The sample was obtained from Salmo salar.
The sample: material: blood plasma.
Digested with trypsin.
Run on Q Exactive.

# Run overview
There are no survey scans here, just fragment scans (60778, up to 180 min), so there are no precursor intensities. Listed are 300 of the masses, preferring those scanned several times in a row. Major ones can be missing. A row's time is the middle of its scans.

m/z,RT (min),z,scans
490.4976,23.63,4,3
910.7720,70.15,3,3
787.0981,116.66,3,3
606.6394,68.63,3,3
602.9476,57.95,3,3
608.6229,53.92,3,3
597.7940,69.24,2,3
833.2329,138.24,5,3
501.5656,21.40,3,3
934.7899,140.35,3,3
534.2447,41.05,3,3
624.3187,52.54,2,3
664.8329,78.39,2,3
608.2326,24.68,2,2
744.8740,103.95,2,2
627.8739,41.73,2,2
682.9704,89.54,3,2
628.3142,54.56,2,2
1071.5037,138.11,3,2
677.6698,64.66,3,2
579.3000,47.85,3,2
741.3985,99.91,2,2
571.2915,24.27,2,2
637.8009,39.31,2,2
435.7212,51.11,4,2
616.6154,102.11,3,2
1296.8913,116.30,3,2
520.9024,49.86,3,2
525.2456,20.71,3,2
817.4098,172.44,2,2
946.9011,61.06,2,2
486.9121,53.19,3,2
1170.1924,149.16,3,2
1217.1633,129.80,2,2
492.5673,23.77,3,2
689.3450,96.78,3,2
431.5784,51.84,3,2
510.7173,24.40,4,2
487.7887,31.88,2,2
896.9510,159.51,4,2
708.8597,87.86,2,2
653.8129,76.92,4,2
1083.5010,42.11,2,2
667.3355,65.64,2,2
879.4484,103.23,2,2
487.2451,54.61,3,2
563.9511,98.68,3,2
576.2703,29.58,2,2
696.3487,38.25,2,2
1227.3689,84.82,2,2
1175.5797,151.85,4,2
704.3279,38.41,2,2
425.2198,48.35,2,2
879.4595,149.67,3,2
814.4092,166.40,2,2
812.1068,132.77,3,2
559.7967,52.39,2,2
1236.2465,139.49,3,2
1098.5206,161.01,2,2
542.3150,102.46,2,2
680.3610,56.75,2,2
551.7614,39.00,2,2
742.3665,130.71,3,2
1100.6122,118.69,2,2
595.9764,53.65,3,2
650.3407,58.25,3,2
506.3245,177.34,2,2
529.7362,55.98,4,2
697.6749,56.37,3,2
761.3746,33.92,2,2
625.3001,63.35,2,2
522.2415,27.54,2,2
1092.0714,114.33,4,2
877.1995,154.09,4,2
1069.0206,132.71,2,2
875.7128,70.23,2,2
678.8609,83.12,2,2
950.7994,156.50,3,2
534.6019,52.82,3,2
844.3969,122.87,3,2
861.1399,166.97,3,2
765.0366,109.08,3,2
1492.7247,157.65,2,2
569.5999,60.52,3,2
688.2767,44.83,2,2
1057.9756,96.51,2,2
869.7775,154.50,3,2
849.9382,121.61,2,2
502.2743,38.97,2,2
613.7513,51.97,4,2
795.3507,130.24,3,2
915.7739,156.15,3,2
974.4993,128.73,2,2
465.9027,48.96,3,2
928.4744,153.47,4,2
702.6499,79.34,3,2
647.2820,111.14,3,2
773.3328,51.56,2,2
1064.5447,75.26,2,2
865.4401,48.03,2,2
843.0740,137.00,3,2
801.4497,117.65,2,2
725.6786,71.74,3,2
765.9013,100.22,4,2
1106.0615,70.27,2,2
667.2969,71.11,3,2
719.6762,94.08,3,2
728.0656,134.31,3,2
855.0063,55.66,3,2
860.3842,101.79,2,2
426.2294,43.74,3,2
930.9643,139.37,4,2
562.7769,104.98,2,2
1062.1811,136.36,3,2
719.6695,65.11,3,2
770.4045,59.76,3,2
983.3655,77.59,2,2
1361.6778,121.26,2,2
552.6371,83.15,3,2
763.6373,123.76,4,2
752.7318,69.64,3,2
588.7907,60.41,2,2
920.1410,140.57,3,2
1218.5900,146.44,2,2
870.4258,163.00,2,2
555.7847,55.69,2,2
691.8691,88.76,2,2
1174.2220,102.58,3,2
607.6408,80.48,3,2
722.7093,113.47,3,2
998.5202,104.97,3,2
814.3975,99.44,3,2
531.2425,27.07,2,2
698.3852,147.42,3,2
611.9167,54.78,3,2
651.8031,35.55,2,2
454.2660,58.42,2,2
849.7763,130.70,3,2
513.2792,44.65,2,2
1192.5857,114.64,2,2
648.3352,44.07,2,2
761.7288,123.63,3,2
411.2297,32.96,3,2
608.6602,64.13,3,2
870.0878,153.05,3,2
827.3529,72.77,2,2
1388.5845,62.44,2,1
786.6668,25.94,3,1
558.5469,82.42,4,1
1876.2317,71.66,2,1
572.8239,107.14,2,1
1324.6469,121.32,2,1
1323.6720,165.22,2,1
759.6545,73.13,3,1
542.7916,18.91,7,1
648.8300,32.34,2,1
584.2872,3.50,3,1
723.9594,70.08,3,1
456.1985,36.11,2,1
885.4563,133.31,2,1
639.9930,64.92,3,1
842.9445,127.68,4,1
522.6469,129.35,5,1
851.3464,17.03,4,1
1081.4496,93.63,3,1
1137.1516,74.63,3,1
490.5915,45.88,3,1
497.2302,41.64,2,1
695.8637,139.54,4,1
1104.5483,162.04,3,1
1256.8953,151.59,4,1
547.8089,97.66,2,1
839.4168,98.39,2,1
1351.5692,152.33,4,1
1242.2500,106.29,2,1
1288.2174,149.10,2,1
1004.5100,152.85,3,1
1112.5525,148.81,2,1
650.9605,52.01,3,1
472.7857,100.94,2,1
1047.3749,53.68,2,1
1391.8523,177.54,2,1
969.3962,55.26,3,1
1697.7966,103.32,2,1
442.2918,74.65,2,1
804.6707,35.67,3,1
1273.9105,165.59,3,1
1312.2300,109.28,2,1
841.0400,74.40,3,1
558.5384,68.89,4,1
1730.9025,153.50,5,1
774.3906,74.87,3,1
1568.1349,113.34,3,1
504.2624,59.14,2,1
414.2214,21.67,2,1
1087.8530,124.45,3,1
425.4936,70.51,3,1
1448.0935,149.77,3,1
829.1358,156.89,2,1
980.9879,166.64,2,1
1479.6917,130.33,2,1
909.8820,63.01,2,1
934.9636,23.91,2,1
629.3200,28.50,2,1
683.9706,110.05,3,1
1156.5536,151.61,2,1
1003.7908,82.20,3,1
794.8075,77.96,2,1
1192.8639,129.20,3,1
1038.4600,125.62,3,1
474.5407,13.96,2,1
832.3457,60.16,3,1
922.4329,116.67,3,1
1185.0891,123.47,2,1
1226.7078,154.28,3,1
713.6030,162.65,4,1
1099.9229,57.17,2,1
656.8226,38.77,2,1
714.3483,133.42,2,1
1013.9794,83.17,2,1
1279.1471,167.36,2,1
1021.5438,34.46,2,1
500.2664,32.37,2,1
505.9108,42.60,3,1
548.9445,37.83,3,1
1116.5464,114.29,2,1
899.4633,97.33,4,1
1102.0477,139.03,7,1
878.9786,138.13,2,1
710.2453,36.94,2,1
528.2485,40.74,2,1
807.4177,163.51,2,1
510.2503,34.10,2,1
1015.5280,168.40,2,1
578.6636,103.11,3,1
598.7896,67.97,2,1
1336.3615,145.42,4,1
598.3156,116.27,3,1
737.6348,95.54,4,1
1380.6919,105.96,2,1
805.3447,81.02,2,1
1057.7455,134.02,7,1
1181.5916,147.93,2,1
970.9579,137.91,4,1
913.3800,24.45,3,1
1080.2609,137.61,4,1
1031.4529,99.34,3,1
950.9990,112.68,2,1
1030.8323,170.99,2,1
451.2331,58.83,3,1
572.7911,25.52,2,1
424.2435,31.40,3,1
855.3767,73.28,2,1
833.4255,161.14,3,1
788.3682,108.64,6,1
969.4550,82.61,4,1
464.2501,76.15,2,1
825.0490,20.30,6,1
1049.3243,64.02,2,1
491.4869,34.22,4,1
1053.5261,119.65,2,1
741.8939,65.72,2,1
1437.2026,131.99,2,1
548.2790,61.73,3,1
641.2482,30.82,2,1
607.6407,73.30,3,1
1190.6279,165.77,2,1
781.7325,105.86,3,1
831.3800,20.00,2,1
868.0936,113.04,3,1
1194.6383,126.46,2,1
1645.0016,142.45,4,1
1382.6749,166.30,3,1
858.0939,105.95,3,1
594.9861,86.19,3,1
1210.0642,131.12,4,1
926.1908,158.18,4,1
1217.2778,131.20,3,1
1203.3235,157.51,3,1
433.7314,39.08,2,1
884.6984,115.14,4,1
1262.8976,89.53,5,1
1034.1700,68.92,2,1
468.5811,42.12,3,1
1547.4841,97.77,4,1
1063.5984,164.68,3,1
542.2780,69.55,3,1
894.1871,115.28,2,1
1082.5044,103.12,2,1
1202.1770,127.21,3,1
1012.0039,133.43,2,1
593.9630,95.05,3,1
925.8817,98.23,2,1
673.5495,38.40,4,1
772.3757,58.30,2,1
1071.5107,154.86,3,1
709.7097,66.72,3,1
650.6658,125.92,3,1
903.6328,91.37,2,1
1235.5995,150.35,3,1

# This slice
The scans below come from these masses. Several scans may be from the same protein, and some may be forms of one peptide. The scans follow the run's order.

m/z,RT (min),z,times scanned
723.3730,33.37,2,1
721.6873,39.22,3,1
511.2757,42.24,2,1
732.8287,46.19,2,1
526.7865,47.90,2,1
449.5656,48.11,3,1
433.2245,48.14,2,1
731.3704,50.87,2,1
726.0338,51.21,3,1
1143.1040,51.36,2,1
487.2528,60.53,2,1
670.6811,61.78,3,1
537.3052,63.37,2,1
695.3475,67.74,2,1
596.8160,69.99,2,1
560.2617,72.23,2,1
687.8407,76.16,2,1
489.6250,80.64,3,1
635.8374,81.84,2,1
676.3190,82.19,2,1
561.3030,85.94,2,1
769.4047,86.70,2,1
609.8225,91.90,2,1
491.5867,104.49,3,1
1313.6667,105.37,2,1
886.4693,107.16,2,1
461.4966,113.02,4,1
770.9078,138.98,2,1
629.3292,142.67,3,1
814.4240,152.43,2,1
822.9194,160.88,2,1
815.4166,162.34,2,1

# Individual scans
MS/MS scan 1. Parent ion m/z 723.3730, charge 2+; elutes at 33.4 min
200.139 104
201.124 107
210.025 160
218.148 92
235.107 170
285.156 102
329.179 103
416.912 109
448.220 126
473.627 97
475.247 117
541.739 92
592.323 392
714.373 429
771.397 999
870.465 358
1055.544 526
ID: DFKGQVGPAAEQAK
Probability: 99%
Peak annotations: 218.148 is y_2 | 475.247 is y_4 | 714.373 is y_7 | 771.397 is y_8 | 870.465 is y_9 | 1055.544 is y_11 | 592.323 is y_12++ | 448.220 is b_4 | 200.139 is y_2-H2O | 201.124 is y_2-NH3 | 329.179 is y_3-NH3 | 235.107 is a_2 | 285.156 is internal-GQV

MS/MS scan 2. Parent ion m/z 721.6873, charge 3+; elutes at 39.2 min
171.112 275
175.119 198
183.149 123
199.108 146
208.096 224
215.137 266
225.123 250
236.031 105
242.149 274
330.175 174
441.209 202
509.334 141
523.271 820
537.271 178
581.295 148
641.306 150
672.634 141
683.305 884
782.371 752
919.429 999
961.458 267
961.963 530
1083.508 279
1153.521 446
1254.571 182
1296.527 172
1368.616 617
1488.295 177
ID: LQPTNQINTAYHVC[Carbamidomethyl]PHNR
Probability: 99%
Peak annotations: 175.119 is y_1 | 523.271 is y_4 | 683.305 is y_5 | 782.371 is y_6 | 919.429 is y_7 | 1153.521 is y_9 | 1254.571 is y_10 | 1368.616 is y_11 | 961.458 is y_16++ | 641.306 is y_16+++ | 242.149 is b_2 | 225.123 is b_2-NH3 | 537.271 is b_5-NH3 | 171.112 is internal-PT-CO | 199.108 is internal-PT | 441.209 is internal-QPTN | 961.963 is y_16++ M+1

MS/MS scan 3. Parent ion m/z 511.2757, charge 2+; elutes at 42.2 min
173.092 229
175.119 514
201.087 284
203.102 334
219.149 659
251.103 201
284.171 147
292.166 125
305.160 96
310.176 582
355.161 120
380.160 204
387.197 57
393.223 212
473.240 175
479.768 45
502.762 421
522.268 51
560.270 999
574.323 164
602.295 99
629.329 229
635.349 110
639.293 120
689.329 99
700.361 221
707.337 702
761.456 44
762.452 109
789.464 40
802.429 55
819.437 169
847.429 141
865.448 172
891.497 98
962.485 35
ID: RTELEAFR
Probability: 99%
Peak annotations: 175.119 is y_1 | 393.223 is y_3 | 522.268 is y_4 | 635.349 is y_5 | 865.448 is y_7 | 387.197 is b_3 | 629.329 is b_5 | 700.361 is b_6 | 847.429 is b_7 | 305.160 is y_2-NH3 | 819.437 is a_7 | 502.762 is p-NH3++

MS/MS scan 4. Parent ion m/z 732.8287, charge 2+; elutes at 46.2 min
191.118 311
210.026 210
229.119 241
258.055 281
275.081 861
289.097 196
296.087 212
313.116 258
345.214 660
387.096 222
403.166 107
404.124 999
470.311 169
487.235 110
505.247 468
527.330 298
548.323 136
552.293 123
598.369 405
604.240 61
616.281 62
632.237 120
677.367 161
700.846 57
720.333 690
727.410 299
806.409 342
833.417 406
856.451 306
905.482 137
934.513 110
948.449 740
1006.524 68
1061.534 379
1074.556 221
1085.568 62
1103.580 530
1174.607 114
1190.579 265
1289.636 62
ID: NC[Carbamidomethyl]EIDISQC[Carbamidomethyl]PTK
Probability: 99%
Peak annotations: 345.214 is y_3 | 505.247 is y_4 | 720.333 is y_6 | 833.417 is y_7 | 948.449 is y_8 | 1061.534 is y_9 | 1190.579 is y_10 | 275.081 is b_2 | 404.124 is b_3 | 632.237 is b_5 | 487.235 is y_4-H2O | 616.281 is y_5-NH3 | 258.055 is b_2-NH3 | 387.096 is b_3-NH3 | 604.240 is a_5 | 229.119 is internal-ID | 289.097 is internal-QC[Carbamidomethyl] | 403.166 is internal-C[Carbamidomethyl]EI

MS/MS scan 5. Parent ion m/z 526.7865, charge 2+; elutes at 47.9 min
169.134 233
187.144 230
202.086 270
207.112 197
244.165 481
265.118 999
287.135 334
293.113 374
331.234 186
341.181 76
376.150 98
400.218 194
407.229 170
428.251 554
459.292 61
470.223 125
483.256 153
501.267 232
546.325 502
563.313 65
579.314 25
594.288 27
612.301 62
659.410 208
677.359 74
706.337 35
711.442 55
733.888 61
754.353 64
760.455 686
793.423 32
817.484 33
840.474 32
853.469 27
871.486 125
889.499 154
ID: YETISQAIK
Probability: 99%
Peak annotations: 331.234 is y_3 | 459.292 is y_4 | 546.325 is y_5 | 659.410 is y_6 | 760.455 is y_7 | 889.499 is y_8 | 293.113 is b_2 | 871.486 is y_8-H2O | 376.150 is b_3-H2O | 265.118 is a_2 | 287.135 is internal-SQA | 400.218 is internal-ISQA

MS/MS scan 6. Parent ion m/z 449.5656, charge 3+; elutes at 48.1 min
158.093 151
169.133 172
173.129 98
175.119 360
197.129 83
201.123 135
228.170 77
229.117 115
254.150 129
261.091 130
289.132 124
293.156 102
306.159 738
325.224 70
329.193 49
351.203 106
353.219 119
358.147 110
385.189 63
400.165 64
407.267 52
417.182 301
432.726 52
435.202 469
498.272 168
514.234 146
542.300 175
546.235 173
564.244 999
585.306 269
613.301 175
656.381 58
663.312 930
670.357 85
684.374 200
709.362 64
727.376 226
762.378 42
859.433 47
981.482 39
ID: VKMEPVVEEMR
Probability: 99%
Peak annotations: 175.119 is y_1 | 306.159 is y_2 | 435.202 is y_3 | 564.244 is y_4 | 663.312 is y_5 | 762.378 is y_6 | 859.433 is y_7 | 228.170 is b_2 | 585.306 is b_5 | 293.156 is b_5++ | 684.374 is b_6 | 158.093 is y_1-NH3 | 289.132 is y_2-NH3 | 546.235 is y_4-H2O | 656.381 is a_6 | 169.133 is internal-PV-CO | 197.129 is internal-PV | 201.123 is internal-VE-CO | 229.117 is internal-VE | 261.091 is internal-ME

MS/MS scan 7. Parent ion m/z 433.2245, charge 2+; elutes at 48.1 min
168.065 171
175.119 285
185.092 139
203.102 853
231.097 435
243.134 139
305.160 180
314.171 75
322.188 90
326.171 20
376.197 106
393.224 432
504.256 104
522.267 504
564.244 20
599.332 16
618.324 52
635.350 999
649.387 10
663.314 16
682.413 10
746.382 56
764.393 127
Relative to scan 3, this peptide measures about 156.10 Da lighter. Recurring here: scan 3's y_1, y_3, y_4 and y_5. Moved by the same mass: scan 3's b_3 to 231.097 (b_2 here).
ID: TELEAFR
Probability: 99%
Peak annotations: 175.119 is y_1 | 322.188 is y_2 | 393.224 is y_3 | 522.267 is y_4 | 635.350 is y_5 | 764.393 is y_6 | 231.097 is b_2 | 305.160 is y_2-NH3 | 376.197 is y_3-NH3 | 504.256 is y_4-H2O | 618.324 is y_5-NH3 | 746.382 is y_6-H2O | 326.171 is b_3-H2O | 203.102 is a_2 | 243.134 is internal-EL | 314.171 is internal-LEA

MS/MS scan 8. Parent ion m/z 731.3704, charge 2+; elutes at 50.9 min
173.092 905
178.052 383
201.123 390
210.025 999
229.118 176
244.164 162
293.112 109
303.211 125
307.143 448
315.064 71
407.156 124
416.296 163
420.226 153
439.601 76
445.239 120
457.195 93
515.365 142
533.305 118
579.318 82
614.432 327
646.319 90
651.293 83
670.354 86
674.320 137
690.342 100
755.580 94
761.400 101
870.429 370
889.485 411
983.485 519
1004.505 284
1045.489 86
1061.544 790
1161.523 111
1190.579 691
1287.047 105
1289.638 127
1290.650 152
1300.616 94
ID: TAVEGDC[Carbamidomethyl]DVVLRK
Probability: 99%
Peak annotations: 303.211 is y_2 | 416.296 is y_3 | 515.365 is y_4 | 614.432 is y_5 | 889.485 is y_7 | 1004.505 is y_8 | 1061.544 is y_9 | 1190.579 is y_10 | 1289.638 is y_11 | 173.092 is b_2 | 244.164 is a_3 | 201.123 is internal-VE-CO | 229.118 is internal-VE | 1290.650 is y_11 M+1

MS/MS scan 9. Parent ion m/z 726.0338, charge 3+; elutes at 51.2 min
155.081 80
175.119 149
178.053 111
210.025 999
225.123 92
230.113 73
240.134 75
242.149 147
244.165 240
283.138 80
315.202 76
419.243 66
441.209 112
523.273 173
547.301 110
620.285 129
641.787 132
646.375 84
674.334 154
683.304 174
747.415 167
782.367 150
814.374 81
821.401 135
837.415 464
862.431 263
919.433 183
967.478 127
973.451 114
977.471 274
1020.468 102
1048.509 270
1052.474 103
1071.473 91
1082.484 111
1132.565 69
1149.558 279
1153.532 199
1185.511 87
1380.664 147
ID: LQPTNQINIAYHVC[Carbamidomethyl]PHNR selected as M+1
Probability: 99%
Peak annotations: 175.119 is y_1 | 523.273 is y_4 | 683.304 is y_5 | 782.367 is y_6 | 919.433 is y_7 | 1082.484 is y_8 | 1153.532 is y_9 | 1380.664 is y_11 | 967.478 is y_16++ | 242.149 is b_2 | 225.123 is b_2-NH3 | 441.209 is internal-QPTN

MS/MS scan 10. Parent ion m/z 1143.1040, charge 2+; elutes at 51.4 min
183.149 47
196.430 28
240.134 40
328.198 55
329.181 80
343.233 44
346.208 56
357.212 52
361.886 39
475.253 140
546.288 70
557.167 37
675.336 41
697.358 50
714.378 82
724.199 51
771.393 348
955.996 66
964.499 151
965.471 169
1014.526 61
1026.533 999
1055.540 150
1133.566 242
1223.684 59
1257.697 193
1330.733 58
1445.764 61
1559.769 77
ID: EKVGPLTNDFKGQVGPAAEQAK selected as M+1
Probability: 90%
Peak annotations: 346.208 is y_3 | 475.253 is y_4 | 546.288 is y_5 | 714.378 is y_7 | 771.393 is y_8 | 1055.540 is y_11 | 1330.733 is y_13 | 1445.764 is y_14 | 1559.769 is y_15 | 964.499 is y_19++ | 357.212 is b_3 | 328.198 is y_3-H2O | 329.181 is y_3-NH3 | 697.358 is y_7-NH3 | 955.996 is y_19-NH3++ | 240.134 is b_2-H2O

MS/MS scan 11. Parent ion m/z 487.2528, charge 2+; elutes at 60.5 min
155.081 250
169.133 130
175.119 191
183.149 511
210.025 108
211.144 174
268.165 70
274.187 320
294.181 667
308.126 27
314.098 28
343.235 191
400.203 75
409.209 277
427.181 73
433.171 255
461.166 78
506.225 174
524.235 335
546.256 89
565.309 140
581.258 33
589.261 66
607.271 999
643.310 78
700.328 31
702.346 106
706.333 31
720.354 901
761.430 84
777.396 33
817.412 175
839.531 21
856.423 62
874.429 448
ID: VGPLTN[Ammonia-loss]DFK
Probability: 70%
Peak annotations: 294.181 is y_2 | 409.209 is y_3 | 506.225 is y_4 | 607.271 is y_5 | 720.354 is y_6 | 817.412 is y_7 | 874.429 is y_8 | 589.261 is y_5-H2O | 702.346 is y_6-H2O | 400.203 is y_7-H2O++ | 856.423 is y_8-H2O | 155.081 is internal-GP | 183.149 is internal-PL-CO | 211.144 is internal-PL | 268.165 is internal-GPL | 314.098 is internal-TN[Ammonia-loss]D | 427.181 is internal-LTN[Ammonia-loss]D | 461.166 is internal-TN[Ammonia-loss]DF | 524.235 is internal-PLTN[Ammonia-loss]D

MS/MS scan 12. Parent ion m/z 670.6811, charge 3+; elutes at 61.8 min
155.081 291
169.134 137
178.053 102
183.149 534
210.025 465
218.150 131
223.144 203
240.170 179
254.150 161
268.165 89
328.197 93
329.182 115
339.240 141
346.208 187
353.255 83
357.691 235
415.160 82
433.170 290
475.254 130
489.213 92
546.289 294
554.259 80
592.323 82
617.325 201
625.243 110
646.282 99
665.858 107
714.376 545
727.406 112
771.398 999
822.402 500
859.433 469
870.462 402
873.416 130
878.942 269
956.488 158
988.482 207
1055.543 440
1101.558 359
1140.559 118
Against scan 1, this peptide measures about 564.29 Da heavier. Shared peaks include scan 1's y_2, y_4, y_7, y_8, y_9, y_11 and y_12++.
ID: VGPLTN[Ammonia-loss]DFKGQVGPAAEQAK
Probability: 70%
Peak annotations: 218.150 is y_2 | 346.208 is y_3 | 475.254 is y_4 | 546.289 is y_5 | 617.325 is y_6 | 714.376 is y_7 | 357.691 is y_7++ | 771.398 is y_8 | 870.462 is y_9 | 1055.543 is y_11 | 592.323 is y_12++ | 665.858 is y_13++ | 822.402 is y_16++ | 878.942 is y_17++ | 254.150 is b_3 | 1140.559 is b_11 | 328.197 is y_3-H2O | 329.182 is y_3-NH3 | 155.081 is internal-GP | 268.165 is internal-GPL

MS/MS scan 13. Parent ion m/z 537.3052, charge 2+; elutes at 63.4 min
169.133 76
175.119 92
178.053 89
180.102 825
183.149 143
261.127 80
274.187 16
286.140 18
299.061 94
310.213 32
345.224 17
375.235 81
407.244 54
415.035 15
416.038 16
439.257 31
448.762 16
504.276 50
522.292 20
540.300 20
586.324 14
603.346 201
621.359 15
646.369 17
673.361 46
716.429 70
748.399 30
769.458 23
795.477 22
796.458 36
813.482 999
ID: LM[Oxidation]PIVETVR
Probability: 99%
Peak annotations: 175.119 is y_1 | 274.187 is y_2 | 375.235 is y_3 | 504.276 is y_4 | 603.346 is y_5 | 716.429 is y_6 | 813.482 is y_7 | 407.244 is y_7++ | 261.127 is b_2 | 586.324 is y_5-NH3 | 795.477 is y_7-H2O | 796.458 is y_7-NH3 | 310.213 is internal-PIV | 439.257 is internal-PIVE | 540.300 is internal-PIVET

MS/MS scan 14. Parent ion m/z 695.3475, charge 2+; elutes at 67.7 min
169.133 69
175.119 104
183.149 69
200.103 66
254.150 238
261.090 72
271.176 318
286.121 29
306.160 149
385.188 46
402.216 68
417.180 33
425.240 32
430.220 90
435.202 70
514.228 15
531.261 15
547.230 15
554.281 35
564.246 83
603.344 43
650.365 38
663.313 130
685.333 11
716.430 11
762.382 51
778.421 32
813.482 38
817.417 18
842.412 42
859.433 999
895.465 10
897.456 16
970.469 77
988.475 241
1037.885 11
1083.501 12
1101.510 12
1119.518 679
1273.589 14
ID: [Carbamyl]-VKMEPVVEEMR
Probability: 45%
Also possible: VK[Carbamyl]MEPVVEEMR (prob. 45%)
Positional isomers that this scan does not fully resolve.
Peak annotations for the leading candidate: 175.119 is y_1 | 306.160 is y_2 | 435.202 is y_3 | 564.246 is y_4 | 663.313 is y_5 | 762.382 is y_6 | 859.433 is y_7 | 430.220 is y_7++ | 988.475 is y_8 | 1119.518 is y_9 | 271.176 is b_2 | 402.216 is b_3 | 531.261 is b_4 | 842.412 is y_7-NH3 | 970.469 is y_8-H2O | 1101.510 is y_9-H2O | 254.150 is b_2-NH3 | 385.188 is b_3-NH3 | 514.228 is b_4-NH3 | 261.090 is internal-ME | 425.240 is internal-EPVV | 554.281 is internal-PVVEE

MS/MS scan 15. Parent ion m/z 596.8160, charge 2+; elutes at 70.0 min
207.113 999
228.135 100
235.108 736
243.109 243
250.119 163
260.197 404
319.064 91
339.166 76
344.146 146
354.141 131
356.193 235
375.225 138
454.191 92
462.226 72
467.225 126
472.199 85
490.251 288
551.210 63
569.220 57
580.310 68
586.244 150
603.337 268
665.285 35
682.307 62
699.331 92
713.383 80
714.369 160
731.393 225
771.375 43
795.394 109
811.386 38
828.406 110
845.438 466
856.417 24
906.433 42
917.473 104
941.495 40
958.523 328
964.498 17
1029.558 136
ID: YALNQIDDIK
Probability: 99%
Peak annotations: 260.197 is y_2 | 375.225 is y_3 | 490.251 is y_4 | 603.337 is y_5 | 731.393 is y_6 | 845.438 is y_7 | 958.523 is y_8 | 1029.558 is y_9 | 235.108 is b_2 | 713.383 is y_6-H2O | 714.369 is y_6-NH3 | 828.406 is y_7-NH3 | 941.495 is y_8-NH3 | 207.113 is a_2 | 228.135 is internal-LN | 243.109 is internal-NQ | 344.146 is internal-IDD | 356.193 is internal-LNQ

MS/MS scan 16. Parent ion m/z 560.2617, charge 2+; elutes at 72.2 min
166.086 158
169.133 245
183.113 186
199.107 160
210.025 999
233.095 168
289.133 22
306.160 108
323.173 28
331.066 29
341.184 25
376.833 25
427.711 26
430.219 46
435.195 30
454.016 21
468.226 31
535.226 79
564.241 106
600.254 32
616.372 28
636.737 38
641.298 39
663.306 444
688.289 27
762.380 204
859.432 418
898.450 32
Compared with scan 6, this peptide measures about 227.17 Da lighter. Shared peaks include that scan's y_2, y_3, y_4, y_5, y_6 and y_7.
ID: MEPVVEEMR
Probability: 99%
Peak annotations: 306.160 is y_2 | 435.195 is y_3 | 564.241 is y_4 | 663.306 is y_5 | 762.380 is y_6 | 859.432 is y_7 | 430.219 is y_7++ | 289.133 is y_2-NH3 | 233.095 is a_2

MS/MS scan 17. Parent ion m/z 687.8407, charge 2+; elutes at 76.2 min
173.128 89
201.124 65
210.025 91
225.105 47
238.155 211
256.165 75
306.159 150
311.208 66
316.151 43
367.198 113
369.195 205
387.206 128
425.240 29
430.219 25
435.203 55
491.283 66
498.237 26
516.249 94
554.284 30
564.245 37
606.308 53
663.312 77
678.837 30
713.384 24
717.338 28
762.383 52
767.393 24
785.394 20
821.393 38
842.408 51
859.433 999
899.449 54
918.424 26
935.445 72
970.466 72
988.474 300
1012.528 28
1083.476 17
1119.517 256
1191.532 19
Against scan 6, this peptide measures about 27.99 Da heavier. The peaks in common include scan 6's y_2, y_3, y_4, y_5, y_6 and y_7. Moved by the same mass: that scan's b_2 to 256.165.
ID: [Formyl]-VKMEPVVEEMR
Probability: 85%
Peak annotations: 306.159 is y_2 | 435.203 is y_3 | 564.245 is y_4 | 663.312 is y_5 | 762.383 is y_6 | 859.433 is y_7 | 430.219 is y_7++ | 988.474 is y_8 | 1119.517 is y_9 | 256.165 is b_2 | 387.206 is b_3 | 516.249 is b_4 | 842.408 is y_7-NH3 | 970.466 is y_8-H2O | 238.155 is b_2-H2O | 369.195 is b_3-H2O | 498.237 is b_4-H2O | 678.837 is p-H2O++ | 425.240 is internal-EPVV | 554.284 is internal-PVVEE

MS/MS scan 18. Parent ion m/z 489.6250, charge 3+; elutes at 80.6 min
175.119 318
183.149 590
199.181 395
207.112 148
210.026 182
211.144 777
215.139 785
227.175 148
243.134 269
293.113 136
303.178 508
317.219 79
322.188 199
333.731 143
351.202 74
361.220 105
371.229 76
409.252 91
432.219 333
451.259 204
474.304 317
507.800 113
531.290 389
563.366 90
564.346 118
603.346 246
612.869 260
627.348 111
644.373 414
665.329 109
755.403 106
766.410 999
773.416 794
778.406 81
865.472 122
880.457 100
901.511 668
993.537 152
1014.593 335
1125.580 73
ID: LEPLIKEIVEQR
Probability: 99%
Peak annotations: 175.119 is y_1 | 303.178 is y_2 | 432.219 is y_3 | 531.290 is y_4 | 644.373 is y_5 | 773.416 is y_6 | 901.511 is y_7 | 451.259 is y_7++ | 1014.593 is y_8 | 507.800 is y_8++ | 564.346 is y_9++ | 612.869 is y_10++ | 243.134 is b_2 | 627.348 is y_5-NH3 | 755.403 is y_6-H2O | 215.139 is a_2 | 183.149 is internal-PL-CO | 199.181 is internal-LI-CO | 211.144 is internal-PL | 227.175 is internal-LI | 371.229 is internal-IKE

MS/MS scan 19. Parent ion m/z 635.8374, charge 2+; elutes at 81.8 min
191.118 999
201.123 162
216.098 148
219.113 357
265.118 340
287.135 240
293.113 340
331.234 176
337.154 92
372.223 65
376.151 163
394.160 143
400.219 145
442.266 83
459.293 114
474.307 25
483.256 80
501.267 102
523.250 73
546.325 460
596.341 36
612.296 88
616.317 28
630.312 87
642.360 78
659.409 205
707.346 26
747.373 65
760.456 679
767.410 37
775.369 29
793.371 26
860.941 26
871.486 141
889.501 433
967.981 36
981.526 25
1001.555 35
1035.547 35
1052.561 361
Relative to scan 5, this peptide measures about 218.10 Da heavier. The peaks in common include that scan's y_3, y_4, y_5, y_6, y_7 and y_8.
ID: AFYETISQAIK
Probability: 99%
Peak annotations: 331.234 is y_3 | 459.293 is y_4 | 546.325 is y_5 | 659.409 is y_6 | 760.456 is y_7 | 889.501 is y_8 | 1052.561 is y_9 | 219.113 is b_2 | 442.266 is y_4-NH3 | 871.486 is y_8-H2O | 707.346 is b_6-H2O | 191.118 is a_2 | 201.123 is internal-IS | 216.098 is internal-SQ | 265.118 is internal-YE-CO | 287.135 is internal-SQA | 293.113 is internal-YE | 376.151 is internal-YET-H2O | 394.160 is internal-YET | 400.219 is internal-ISQA

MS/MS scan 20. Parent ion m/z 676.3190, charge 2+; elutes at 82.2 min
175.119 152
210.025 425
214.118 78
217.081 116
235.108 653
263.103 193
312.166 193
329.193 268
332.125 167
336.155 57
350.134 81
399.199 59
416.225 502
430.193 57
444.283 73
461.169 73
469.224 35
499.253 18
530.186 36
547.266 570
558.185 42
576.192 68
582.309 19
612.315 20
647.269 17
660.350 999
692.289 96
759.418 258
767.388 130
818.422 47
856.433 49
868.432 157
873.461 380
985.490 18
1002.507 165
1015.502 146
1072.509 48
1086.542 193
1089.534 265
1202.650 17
ID: DFSENVLMSPGR
Probability: 99%
Peak annotations: 175.119 is y_1 | 329.193 is y_3 | 416.225 is y_4 | 547.266 is y_5 | 660.350 is y_6 | 759.418 is y_7 | 873.461 is y_8 | 1002.507 is y_9 | 1089.534 is y_10 | 263.103 is b_2 | 350.134 is b_3 | 692.289 is b_6 | 312.166 is y_3-NH3 | 399.199 is y_4-NH3 | 856.433 is y_8-NH3 | 1072.509 is y_10-NH3 | 332.125 is b_3-H2O | 461.169 is b_4-H2O | 576.192 is b_5-NH3 | 235.108 is a_2 | 214.118 is internal-NV | 217.081 is internal-SE | 430.193 is internal-SENV

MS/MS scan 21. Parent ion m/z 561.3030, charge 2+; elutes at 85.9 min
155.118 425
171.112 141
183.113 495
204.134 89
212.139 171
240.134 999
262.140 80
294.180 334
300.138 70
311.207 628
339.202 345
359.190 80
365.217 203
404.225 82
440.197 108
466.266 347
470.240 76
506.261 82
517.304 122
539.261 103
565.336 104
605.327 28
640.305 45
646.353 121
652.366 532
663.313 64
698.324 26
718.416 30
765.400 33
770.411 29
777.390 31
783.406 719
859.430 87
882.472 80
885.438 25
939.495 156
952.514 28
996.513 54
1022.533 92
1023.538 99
ID: [Delta:H(2)C(2)]-VGGVMSVTAFK
Probability: 90%
Peak annotations: 294.180 is y_2 | 365.217 is y_3 | 466.266 is y_4 | 565.336 is y_5 | 652.366 is y_6 | 783.406 is y_7 | 882.472 is y_8 | 939.495 is y_9 | 996.513 is y_10 | 183.113 is b_2 | 240.134 is b_3 | 339.202 is b_4 | 470.240 is b_5 | 765.400 is y_7-H2O | 539.261 is b_6-H2O | 155.118 is a_2 | 212.139 is a_3 | 311.207 is a_4 | 359.190 is internal-SVTA

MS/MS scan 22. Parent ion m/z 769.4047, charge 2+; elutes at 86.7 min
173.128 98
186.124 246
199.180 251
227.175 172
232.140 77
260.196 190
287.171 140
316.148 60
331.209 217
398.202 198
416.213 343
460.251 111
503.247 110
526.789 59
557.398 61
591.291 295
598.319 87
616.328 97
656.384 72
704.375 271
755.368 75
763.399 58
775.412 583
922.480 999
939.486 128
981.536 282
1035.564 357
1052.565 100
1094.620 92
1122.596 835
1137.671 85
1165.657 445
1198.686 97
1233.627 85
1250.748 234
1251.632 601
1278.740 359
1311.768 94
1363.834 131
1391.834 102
ID: TGKESLFAIMEVGR
Probability: 99%
Peak annotations: 232.140 is y_2 | 331.209 is y_3 | 460.251 is y_4 | 591.291 is y_5 | 704.375 is y_6 | 775.412 is y_7 | 922.480 is y_8 | 1035.564 is y_9 | 1122.596 is y_10 | 1251.632 is y_11 | 287.171 is b_3 | 416.213 is b_4 | 503.247 is b_5 | 616.328 is b_6 | 763.399 is b_7 | 1233.627 is y_11-H2O | 398.202 is b_4-H2O | 598.319 is b_6-H2O | 186.124 is internal-GK
Apparently also in the isolation window: LILGPDRTDIALLK, charge 2, m/z 769.47; its peaks: 227.175 is b_2 | 260.196 is y_2 | 557.398 is y_5 | 981.536 is b_9 | 1094.620 is b_10 | 1165.657 is b_11 | 1278.740 is b_12 | 1311.768 is y_12

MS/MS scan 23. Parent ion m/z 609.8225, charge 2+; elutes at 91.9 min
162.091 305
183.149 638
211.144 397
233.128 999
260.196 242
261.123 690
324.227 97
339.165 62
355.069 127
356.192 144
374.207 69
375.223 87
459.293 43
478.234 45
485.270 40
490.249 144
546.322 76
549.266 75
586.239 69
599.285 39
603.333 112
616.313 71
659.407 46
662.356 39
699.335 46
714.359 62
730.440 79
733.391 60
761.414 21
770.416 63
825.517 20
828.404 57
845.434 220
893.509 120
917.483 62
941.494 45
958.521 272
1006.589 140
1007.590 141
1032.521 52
Against scan 15, the neutral mass is about 26.01 Da heavier. Shared peaks include that scan's y_2, y_3, y_4, y_5, y_7 and y_8. Moved by the same mass: scan 15's b_2 to 261.123.
ID: [Delta:H(2)C(2)]-YALNQIDDIK
Probability: 80%
Peak annotations: 260.196 is y_2 | 375.223 is y_3 | 490.249 is y_4 | 603.333 is y_5 | 845.434 is y_7 | 958.521 is y_8 | 261.123 is b_2 | 374.207 is b_3 | 616.313 is b_5 | 714.359 is y_6-NH3 | 828.404 is y_7-NH3 | 941.494 is y_8-NH3 | 599.285 is b_5-NH3 | 162.091 is a_1 | 233.128 is a_2 | 356.192 is internal-LNQ

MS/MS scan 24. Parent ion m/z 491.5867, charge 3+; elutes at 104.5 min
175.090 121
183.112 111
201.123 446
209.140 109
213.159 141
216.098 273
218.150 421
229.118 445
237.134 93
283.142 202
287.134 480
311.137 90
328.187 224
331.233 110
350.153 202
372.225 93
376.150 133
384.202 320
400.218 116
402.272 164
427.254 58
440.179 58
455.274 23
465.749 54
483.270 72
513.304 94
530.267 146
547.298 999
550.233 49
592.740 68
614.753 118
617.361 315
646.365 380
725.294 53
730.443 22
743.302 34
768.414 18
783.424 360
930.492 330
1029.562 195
ID: MAFYETISQAIKA
Probability: 99%
Peak annotations: 218.150 is y_2 | 331.233 is y_3 | 402.272 is y_4 | 617.361 is y_6 | 730.443 is y_7 | 350.153 is b_3 | 743.302 is b_6 | 201.123 is y_2-NH3 | 513.304 is y_5-NH3 | 725.294 is b_6-H2O | 175.090 is a_2 | 287.134 is internal-SQA | 400.218 is internal-ISQA | 440.179 is internal-FYE

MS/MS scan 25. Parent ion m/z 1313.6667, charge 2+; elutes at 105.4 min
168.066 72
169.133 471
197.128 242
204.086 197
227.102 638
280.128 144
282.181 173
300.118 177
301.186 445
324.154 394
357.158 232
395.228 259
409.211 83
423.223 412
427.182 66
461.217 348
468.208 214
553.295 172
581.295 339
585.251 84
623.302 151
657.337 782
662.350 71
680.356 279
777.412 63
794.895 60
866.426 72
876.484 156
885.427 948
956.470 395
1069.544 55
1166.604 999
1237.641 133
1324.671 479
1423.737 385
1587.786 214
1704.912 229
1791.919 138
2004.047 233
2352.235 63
ID: EAPEPVPDSPAIVSAPLAPMPVC[Carbamidomethyl]PGK
Probability: 99%
Peak annotations: 301.186 is y_3 | 461.217 is y_4 | 657.337 is y_6 | 885.427 is y_8 | 956.470 is y_9 | 1069.544 is y_10 | 1166.604 is y_11 | 1237.641 is y_12 | 1324.671 is y_13 | 1423.737 is y_14 | 1704.912 is y_17 | 427.182 is b_4 | 623.302 is b_6 | 280.128 is b_3-H2O | 169.133 is internal-PV-CO | 197.128 is internal-PV | 227.102 is internal-PE | 282.181 is internal-PAI | 300.118 is internal-PDS | 324.154 is internal-PEP | 357.158 is internal-PVC[Carbamidomethyl] | 423.223 is internal-PEPV | 468.208 is internal-PDSPA | 581.295 is internal-PDSPAI | 585.251 is internal-PMPVC[Carbamidomethyl]

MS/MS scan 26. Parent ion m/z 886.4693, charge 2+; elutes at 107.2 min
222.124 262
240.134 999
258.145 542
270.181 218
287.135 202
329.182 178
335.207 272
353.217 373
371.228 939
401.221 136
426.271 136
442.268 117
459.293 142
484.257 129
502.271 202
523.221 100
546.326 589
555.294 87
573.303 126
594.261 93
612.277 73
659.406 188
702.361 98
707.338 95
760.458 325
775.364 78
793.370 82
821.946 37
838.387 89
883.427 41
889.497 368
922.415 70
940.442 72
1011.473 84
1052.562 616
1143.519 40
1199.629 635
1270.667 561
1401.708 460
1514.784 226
Relative to scan 19, this peptide measures about 501.26 Da heavier. Recurring here: scan 19's y_4, y_5, y_6, y_7, y_8 and y_9.
ID: EKLMAFYETISQAIK
Probability: 99%
Peak annotations: 459.293 is y_4 | 546.326 is y_5 | 659.406 is y_6 | 760.458 is y_7 | 889.497 is y_8 | 1052.562 is y_9 | 1199.629 is y_10 | 1270.667 is y_11 | 1401.708 is y_12 | 1514.784 is y_13 | 821.946 is y_14++ | 258.145 is b_2 | 371.228 is b_3 | 502.271 is b_4 | 573.303 is b_5 | 442.268 is y_4-NH3 | 240.134 is b_2-H2O | 353.217 is b_3-H2O | 484.257 is b_4-H2O | 555.294 is b_5-H2O | 702.361 is b_6-H2O | 287.135 is internal-SQA | 329.182 is internal-ISQ

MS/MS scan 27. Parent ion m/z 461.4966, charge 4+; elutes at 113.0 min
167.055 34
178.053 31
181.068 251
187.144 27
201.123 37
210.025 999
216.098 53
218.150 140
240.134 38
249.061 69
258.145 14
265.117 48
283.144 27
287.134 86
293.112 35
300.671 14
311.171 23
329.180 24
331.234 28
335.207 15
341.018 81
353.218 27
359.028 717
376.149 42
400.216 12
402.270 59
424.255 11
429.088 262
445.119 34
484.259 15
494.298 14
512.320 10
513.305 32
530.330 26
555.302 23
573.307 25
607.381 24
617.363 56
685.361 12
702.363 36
Against scan 26, the neutral mass is about 71.03 Da heavier. The peaks in common include that scan's b_2 and b_5. Moved by the same mass: scan 26's y_4 to 530.330 (y_5 here), y_5 to 617.363 (y_6 here).
ID: EKLMAFYETISQAIKA
Probability: 90%
Peak annotations: 218.150 is y_2 | 331.234 is y_3 | 402.270 is y_4 | 530.330 is y_5 | 617.363 is y_6 | 258.145 is b_2 | 573.307 is b_5 | 201.123 is y_2-NH3 | 513.305 is y_5-NH3 | 300.671 is y_6-NH3++ | 240.134 is b_2-H2O | 353.218 is b_3-H2O | 484.259 is b_4-H2O | 555.302 is b_5-H2O | 702.363 is b_6-H2O

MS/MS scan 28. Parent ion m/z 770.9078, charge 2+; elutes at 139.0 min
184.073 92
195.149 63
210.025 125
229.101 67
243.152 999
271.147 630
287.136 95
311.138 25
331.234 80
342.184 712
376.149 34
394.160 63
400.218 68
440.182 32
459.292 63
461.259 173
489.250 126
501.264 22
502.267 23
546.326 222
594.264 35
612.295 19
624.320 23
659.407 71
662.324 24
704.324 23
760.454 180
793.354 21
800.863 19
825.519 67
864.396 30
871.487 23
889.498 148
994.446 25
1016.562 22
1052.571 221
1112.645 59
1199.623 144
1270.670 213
Compared with scan 26, this peptide measures about 231.12 Da lighter. Recurring here: scan 26's y_4, y_5, y_6, y_7, y_8, y_9, y_10 and y_11. Moved by the same mass: scan 26's b_4 to 271.147 (b_2 here), b_5 to 342.184 (b_3 here).
ID: [Delta:H(2)C(2)]-LMAFYETISQAIK
Probability: 90%
Peak annotations: 331.234 is y_3 | 459.292 is y_4 | 546.326 is y_5 | 659.407 is y_6 | 760.454 is y_7 | 889.498 is y_8 | 1052.571 is y_9 | 1199.623 is y_10 | 1270.670 is y_11 | 271.147 is b_2 | 342.184 is b_3 | 489.250 is b_4 | 871.487 is y_8-H2O | 864.396 is b_7-H2O | 243.152 is a_2 | 461.259 is a_4 | 287.136 is internal-SQA | 311.138 is internal-FY | 376.149 is internal-YET-H2O | 394.160 is internal-YET | 400.218 is internal-ISQA | 440.182 is internal-FYE

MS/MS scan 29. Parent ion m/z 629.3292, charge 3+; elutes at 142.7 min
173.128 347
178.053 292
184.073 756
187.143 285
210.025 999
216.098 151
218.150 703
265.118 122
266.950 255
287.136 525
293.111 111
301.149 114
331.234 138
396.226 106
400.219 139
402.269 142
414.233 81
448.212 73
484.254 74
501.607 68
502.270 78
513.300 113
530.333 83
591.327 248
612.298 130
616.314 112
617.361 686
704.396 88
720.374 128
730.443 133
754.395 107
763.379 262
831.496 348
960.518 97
ID: [Carbamyl]-EKLMAFYETISQAIKA
Probability: 50%
Also possible: EK[Carbamyl]LMAFYETISQAIKA (prob. 35%)
Positional isomers that this scan does not fully resolve.
Peak annotations for the leading candidate: 218.150 is y_2 | 331.234 is y_3 | 402.269 is y_4 | 530.333 is y_5 | 617.361 is y_6 | 730.443 is y_7 | 831.496 is y_8 | 301.149 is b_2 | 414.233 is b_3 | 616.314 is b_5 | 763.379 is b_6 | 513.300 is y_5-NH3 | 396.226 is b_3-H2O | 287.136 is internal-SQA | 400.219 is internal-ISQA

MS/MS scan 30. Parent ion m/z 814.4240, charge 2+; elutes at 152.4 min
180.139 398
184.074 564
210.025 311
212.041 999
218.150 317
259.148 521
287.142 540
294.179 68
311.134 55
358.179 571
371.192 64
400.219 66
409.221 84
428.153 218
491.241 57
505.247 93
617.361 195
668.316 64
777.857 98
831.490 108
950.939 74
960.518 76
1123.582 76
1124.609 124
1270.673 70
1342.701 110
Against scan 24, this peptide measures about 155.10 Da heavier. The peaks in common include scan 24's y_2 and y_6. Shifted by that mass: that scan's b_3 to 505.247 (b_4 here).
ID: [Acetyl]-LMAFYETISQAIKA
Probability: 85%
Peak annotations: 218.150 is y_2 | 617.361 is y_6 | 831.490 is y_8 | 1270.673 is y_11 | 287.142 is b_2 | 358.179 is b_3 | 505.247 is b_4 | 668.316 is b_5 | 259.148 is a_2 | 400.219 is internal-ISQA

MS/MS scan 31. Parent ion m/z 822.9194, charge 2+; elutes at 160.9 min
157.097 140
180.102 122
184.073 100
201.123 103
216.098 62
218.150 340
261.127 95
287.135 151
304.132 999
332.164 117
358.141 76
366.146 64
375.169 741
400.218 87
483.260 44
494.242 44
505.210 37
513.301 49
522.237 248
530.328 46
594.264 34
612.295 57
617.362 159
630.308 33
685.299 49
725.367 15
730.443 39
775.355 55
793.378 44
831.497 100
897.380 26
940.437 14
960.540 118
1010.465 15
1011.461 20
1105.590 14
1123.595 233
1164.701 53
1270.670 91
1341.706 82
Relative to scan 30, this peptide measures about 16.99 Da heavier. Shared peaks include scan 30's y_2, y_6, y_8 and y_11. Shifted by that mass: scan 30's b_2 to 304.132, b_3 to 375.169, b_4 to 522.237, b_5 to 685.299.
ID: [Carbamyl]-LM[Oxidation]AFYETISQAIKA
Probability: 90%
Peak annotations: 218.150 is y_2 | 530.328 is y_5 | 617.362 is y_6 | 730.443 is y_7 | 831.497 is y_8 | 960.540 is y_9 | 1123.595 is y_10 | 1270.670 is y_11 | 1341.706 is y_12 | 157.097 is b_1 | 304.132 is b_2 | 375.169 is b_3 | 522.237 is b_4 | 685.299 is b_5 | 201.123 is y_2-NH3 | 513.301 is y_5-NH3 | 1105.590 is y_10-H2O | 897.380 is b_7-H2O | 1010.465 is b_8-H2O | 494.242 is a_4 | 216.098 is internal-SQ | 287.135 is internal-SQA | 366.146 is internal-M[Oxidation]AF | 400.218 is internal-ISQA

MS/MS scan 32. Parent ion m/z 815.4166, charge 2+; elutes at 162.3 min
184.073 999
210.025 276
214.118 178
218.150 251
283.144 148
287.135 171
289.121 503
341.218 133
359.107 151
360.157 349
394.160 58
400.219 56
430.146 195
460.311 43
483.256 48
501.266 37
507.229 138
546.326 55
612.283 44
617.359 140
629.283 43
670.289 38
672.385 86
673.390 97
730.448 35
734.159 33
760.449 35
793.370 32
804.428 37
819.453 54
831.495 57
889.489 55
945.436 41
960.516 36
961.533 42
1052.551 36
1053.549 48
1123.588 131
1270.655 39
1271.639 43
Against scan 31, this peptide measures about 15.01 Da lighter. Recurring here: scan 31's y_2, y_6, y_7, y_8, y_10 and y_11. Shifted by that mass: scan 31's b_2 to 289.121, b_3 to 360.157, b_4 to 507.229, b_5 to 670.289.
ID: [Formyl]-LM[Oxidation]AFYETISQAIKA
Probability: 90%
Peak annotations: 218.150 is y_2 | 617.359 is y_6 | 730.448 is y_7 | 831.495 is y_8 | 1123.588 is y_10 | 1270.655 is y_11 | 289.121 is b_2 | 360.157 is b_3 | 507.229 is b_4 | 670.289 is b_5 | 287.135 is internal-SQA | 394.160 is internal-YET | 400.219 is internal-ISQA

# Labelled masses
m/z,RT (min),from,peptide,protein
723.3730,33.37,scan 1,DFKGQVGPAAEQAK,APOA1
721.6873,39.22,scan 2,LQPTNQINTAYHVC[Carbamidomethyl]PHNR,a variant or close relative of prozb
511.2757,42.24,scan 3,RTELEAFR,APOA1
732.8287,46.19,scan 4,NC[Carbamidomethyl]EIDISQC[Carbamidomethyl]PTK,prozb
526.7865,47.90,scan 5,YETISQAIK,APOA1
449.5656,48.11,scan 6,VKMEPVVEEMR,APOA1
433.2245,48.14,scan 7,TELEAFR,APOA1
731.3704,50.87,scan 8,TAVEGDC[Carbamidomethyl]DVVLRK,ahsg2
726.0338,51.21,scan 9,LQPTNQINIAYHVC[Carbamidomethyl]PHNR selected as M+1,prozb
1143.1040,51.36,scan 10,EKVGPLTNDFKGQVGPAAEQAK selected as M+1,APOA1
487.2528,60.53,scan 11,VGPLTN[Ammonia-loss]DFK (uncertain),"APOA1, if the peptide is right"
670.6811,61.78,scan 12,VGPLTN[Ammonia-loss]DFKGQVGPAAEQAK (uncertain),"APOA1, if the peptide is right"
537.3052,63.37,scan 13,LM[Oxidation]PIVETVR,APOA1
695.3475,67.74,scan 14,[Carbamyl]-VKMEPVVEEMR (site uncertain),APOA1
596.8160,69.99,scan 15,YALNQIDDIK,ahsg2
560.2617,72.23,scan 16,MEPVVEEMR,APOA1
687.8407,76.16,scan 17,[Formyl]-VKMEPVVEEMR,APOA1
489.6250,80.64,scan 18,LEPLIKEIVEQR,APOA1
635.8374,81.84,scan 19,AFYETISQAIK,APOA1
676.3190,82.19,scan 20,DFSENVLMSPGR,prozb
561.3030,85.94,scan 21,[Delta:H(2)C(2)]-VGGVMSVTAFK,ahsg2
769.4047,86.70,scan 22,TGKESLFAIMEVGR,ahsg2
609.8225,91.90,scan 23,[Delta:H(2)C(2)]-YALNQIDDIK (uncertain),"ahsg2, if the peptide is right"
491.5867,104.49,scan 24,MAFYETISQAIKA,APOA1
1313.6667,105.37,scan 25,EAPEPVPDSPAIVSAPLAPMPVC[Carbamidomethyl]PGK,ahsg2
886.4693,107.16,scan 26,EKLMAFYETISQAIK,APOA1
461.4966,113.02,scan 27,EKLMAFYETISQAIKA,APOA1
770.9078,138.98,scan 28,[Delta:H(2)C(2)]-LMAFYETISQAIK,APOA1
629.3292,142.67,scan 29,[Carbamyl]-EKLMAFYETISQAIKA (site uncertain),APOA1
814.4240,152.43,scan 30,[Acetyl]-LMAFYETISQAIKA,APOA1
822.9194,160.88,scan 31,[Carbamyl]-LM[Oxidation]AFYETISQAIKA,APOA1
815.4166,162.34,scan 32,[Formyl]-LM[Oxidation]AFYETISQAIKA,APOA1

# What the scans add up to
- Scans 1, 3, 5, 6, 7, 10, 13, 14, 16, 17, 18, 19, 24, 26, 27, 28, 29, 30, 31 and 32: 15 peptides of Apolipoprotein A-I (APOA1, B5XBH3). These scans cover residues 139-169, 183-191 and 225-262 of its 262 residues. Scans 11 and 12 may belong here too.
- Scans 2, 4, 9 and 20: 4 peptides of Vitamin K-dependent protein Z (prozb, A0A1S3MXU2) or of its close relatives.
- Scans 8, 15, 21, 22 and 25: 5 peptides of Alpha-2-HS-glycoprotein 2 (ahsg2, A0A1S3R078). These scans cover residues 57-66, 107-130, 170-183 and 349-374 of its 378 residues. Scan 23 may belong here too.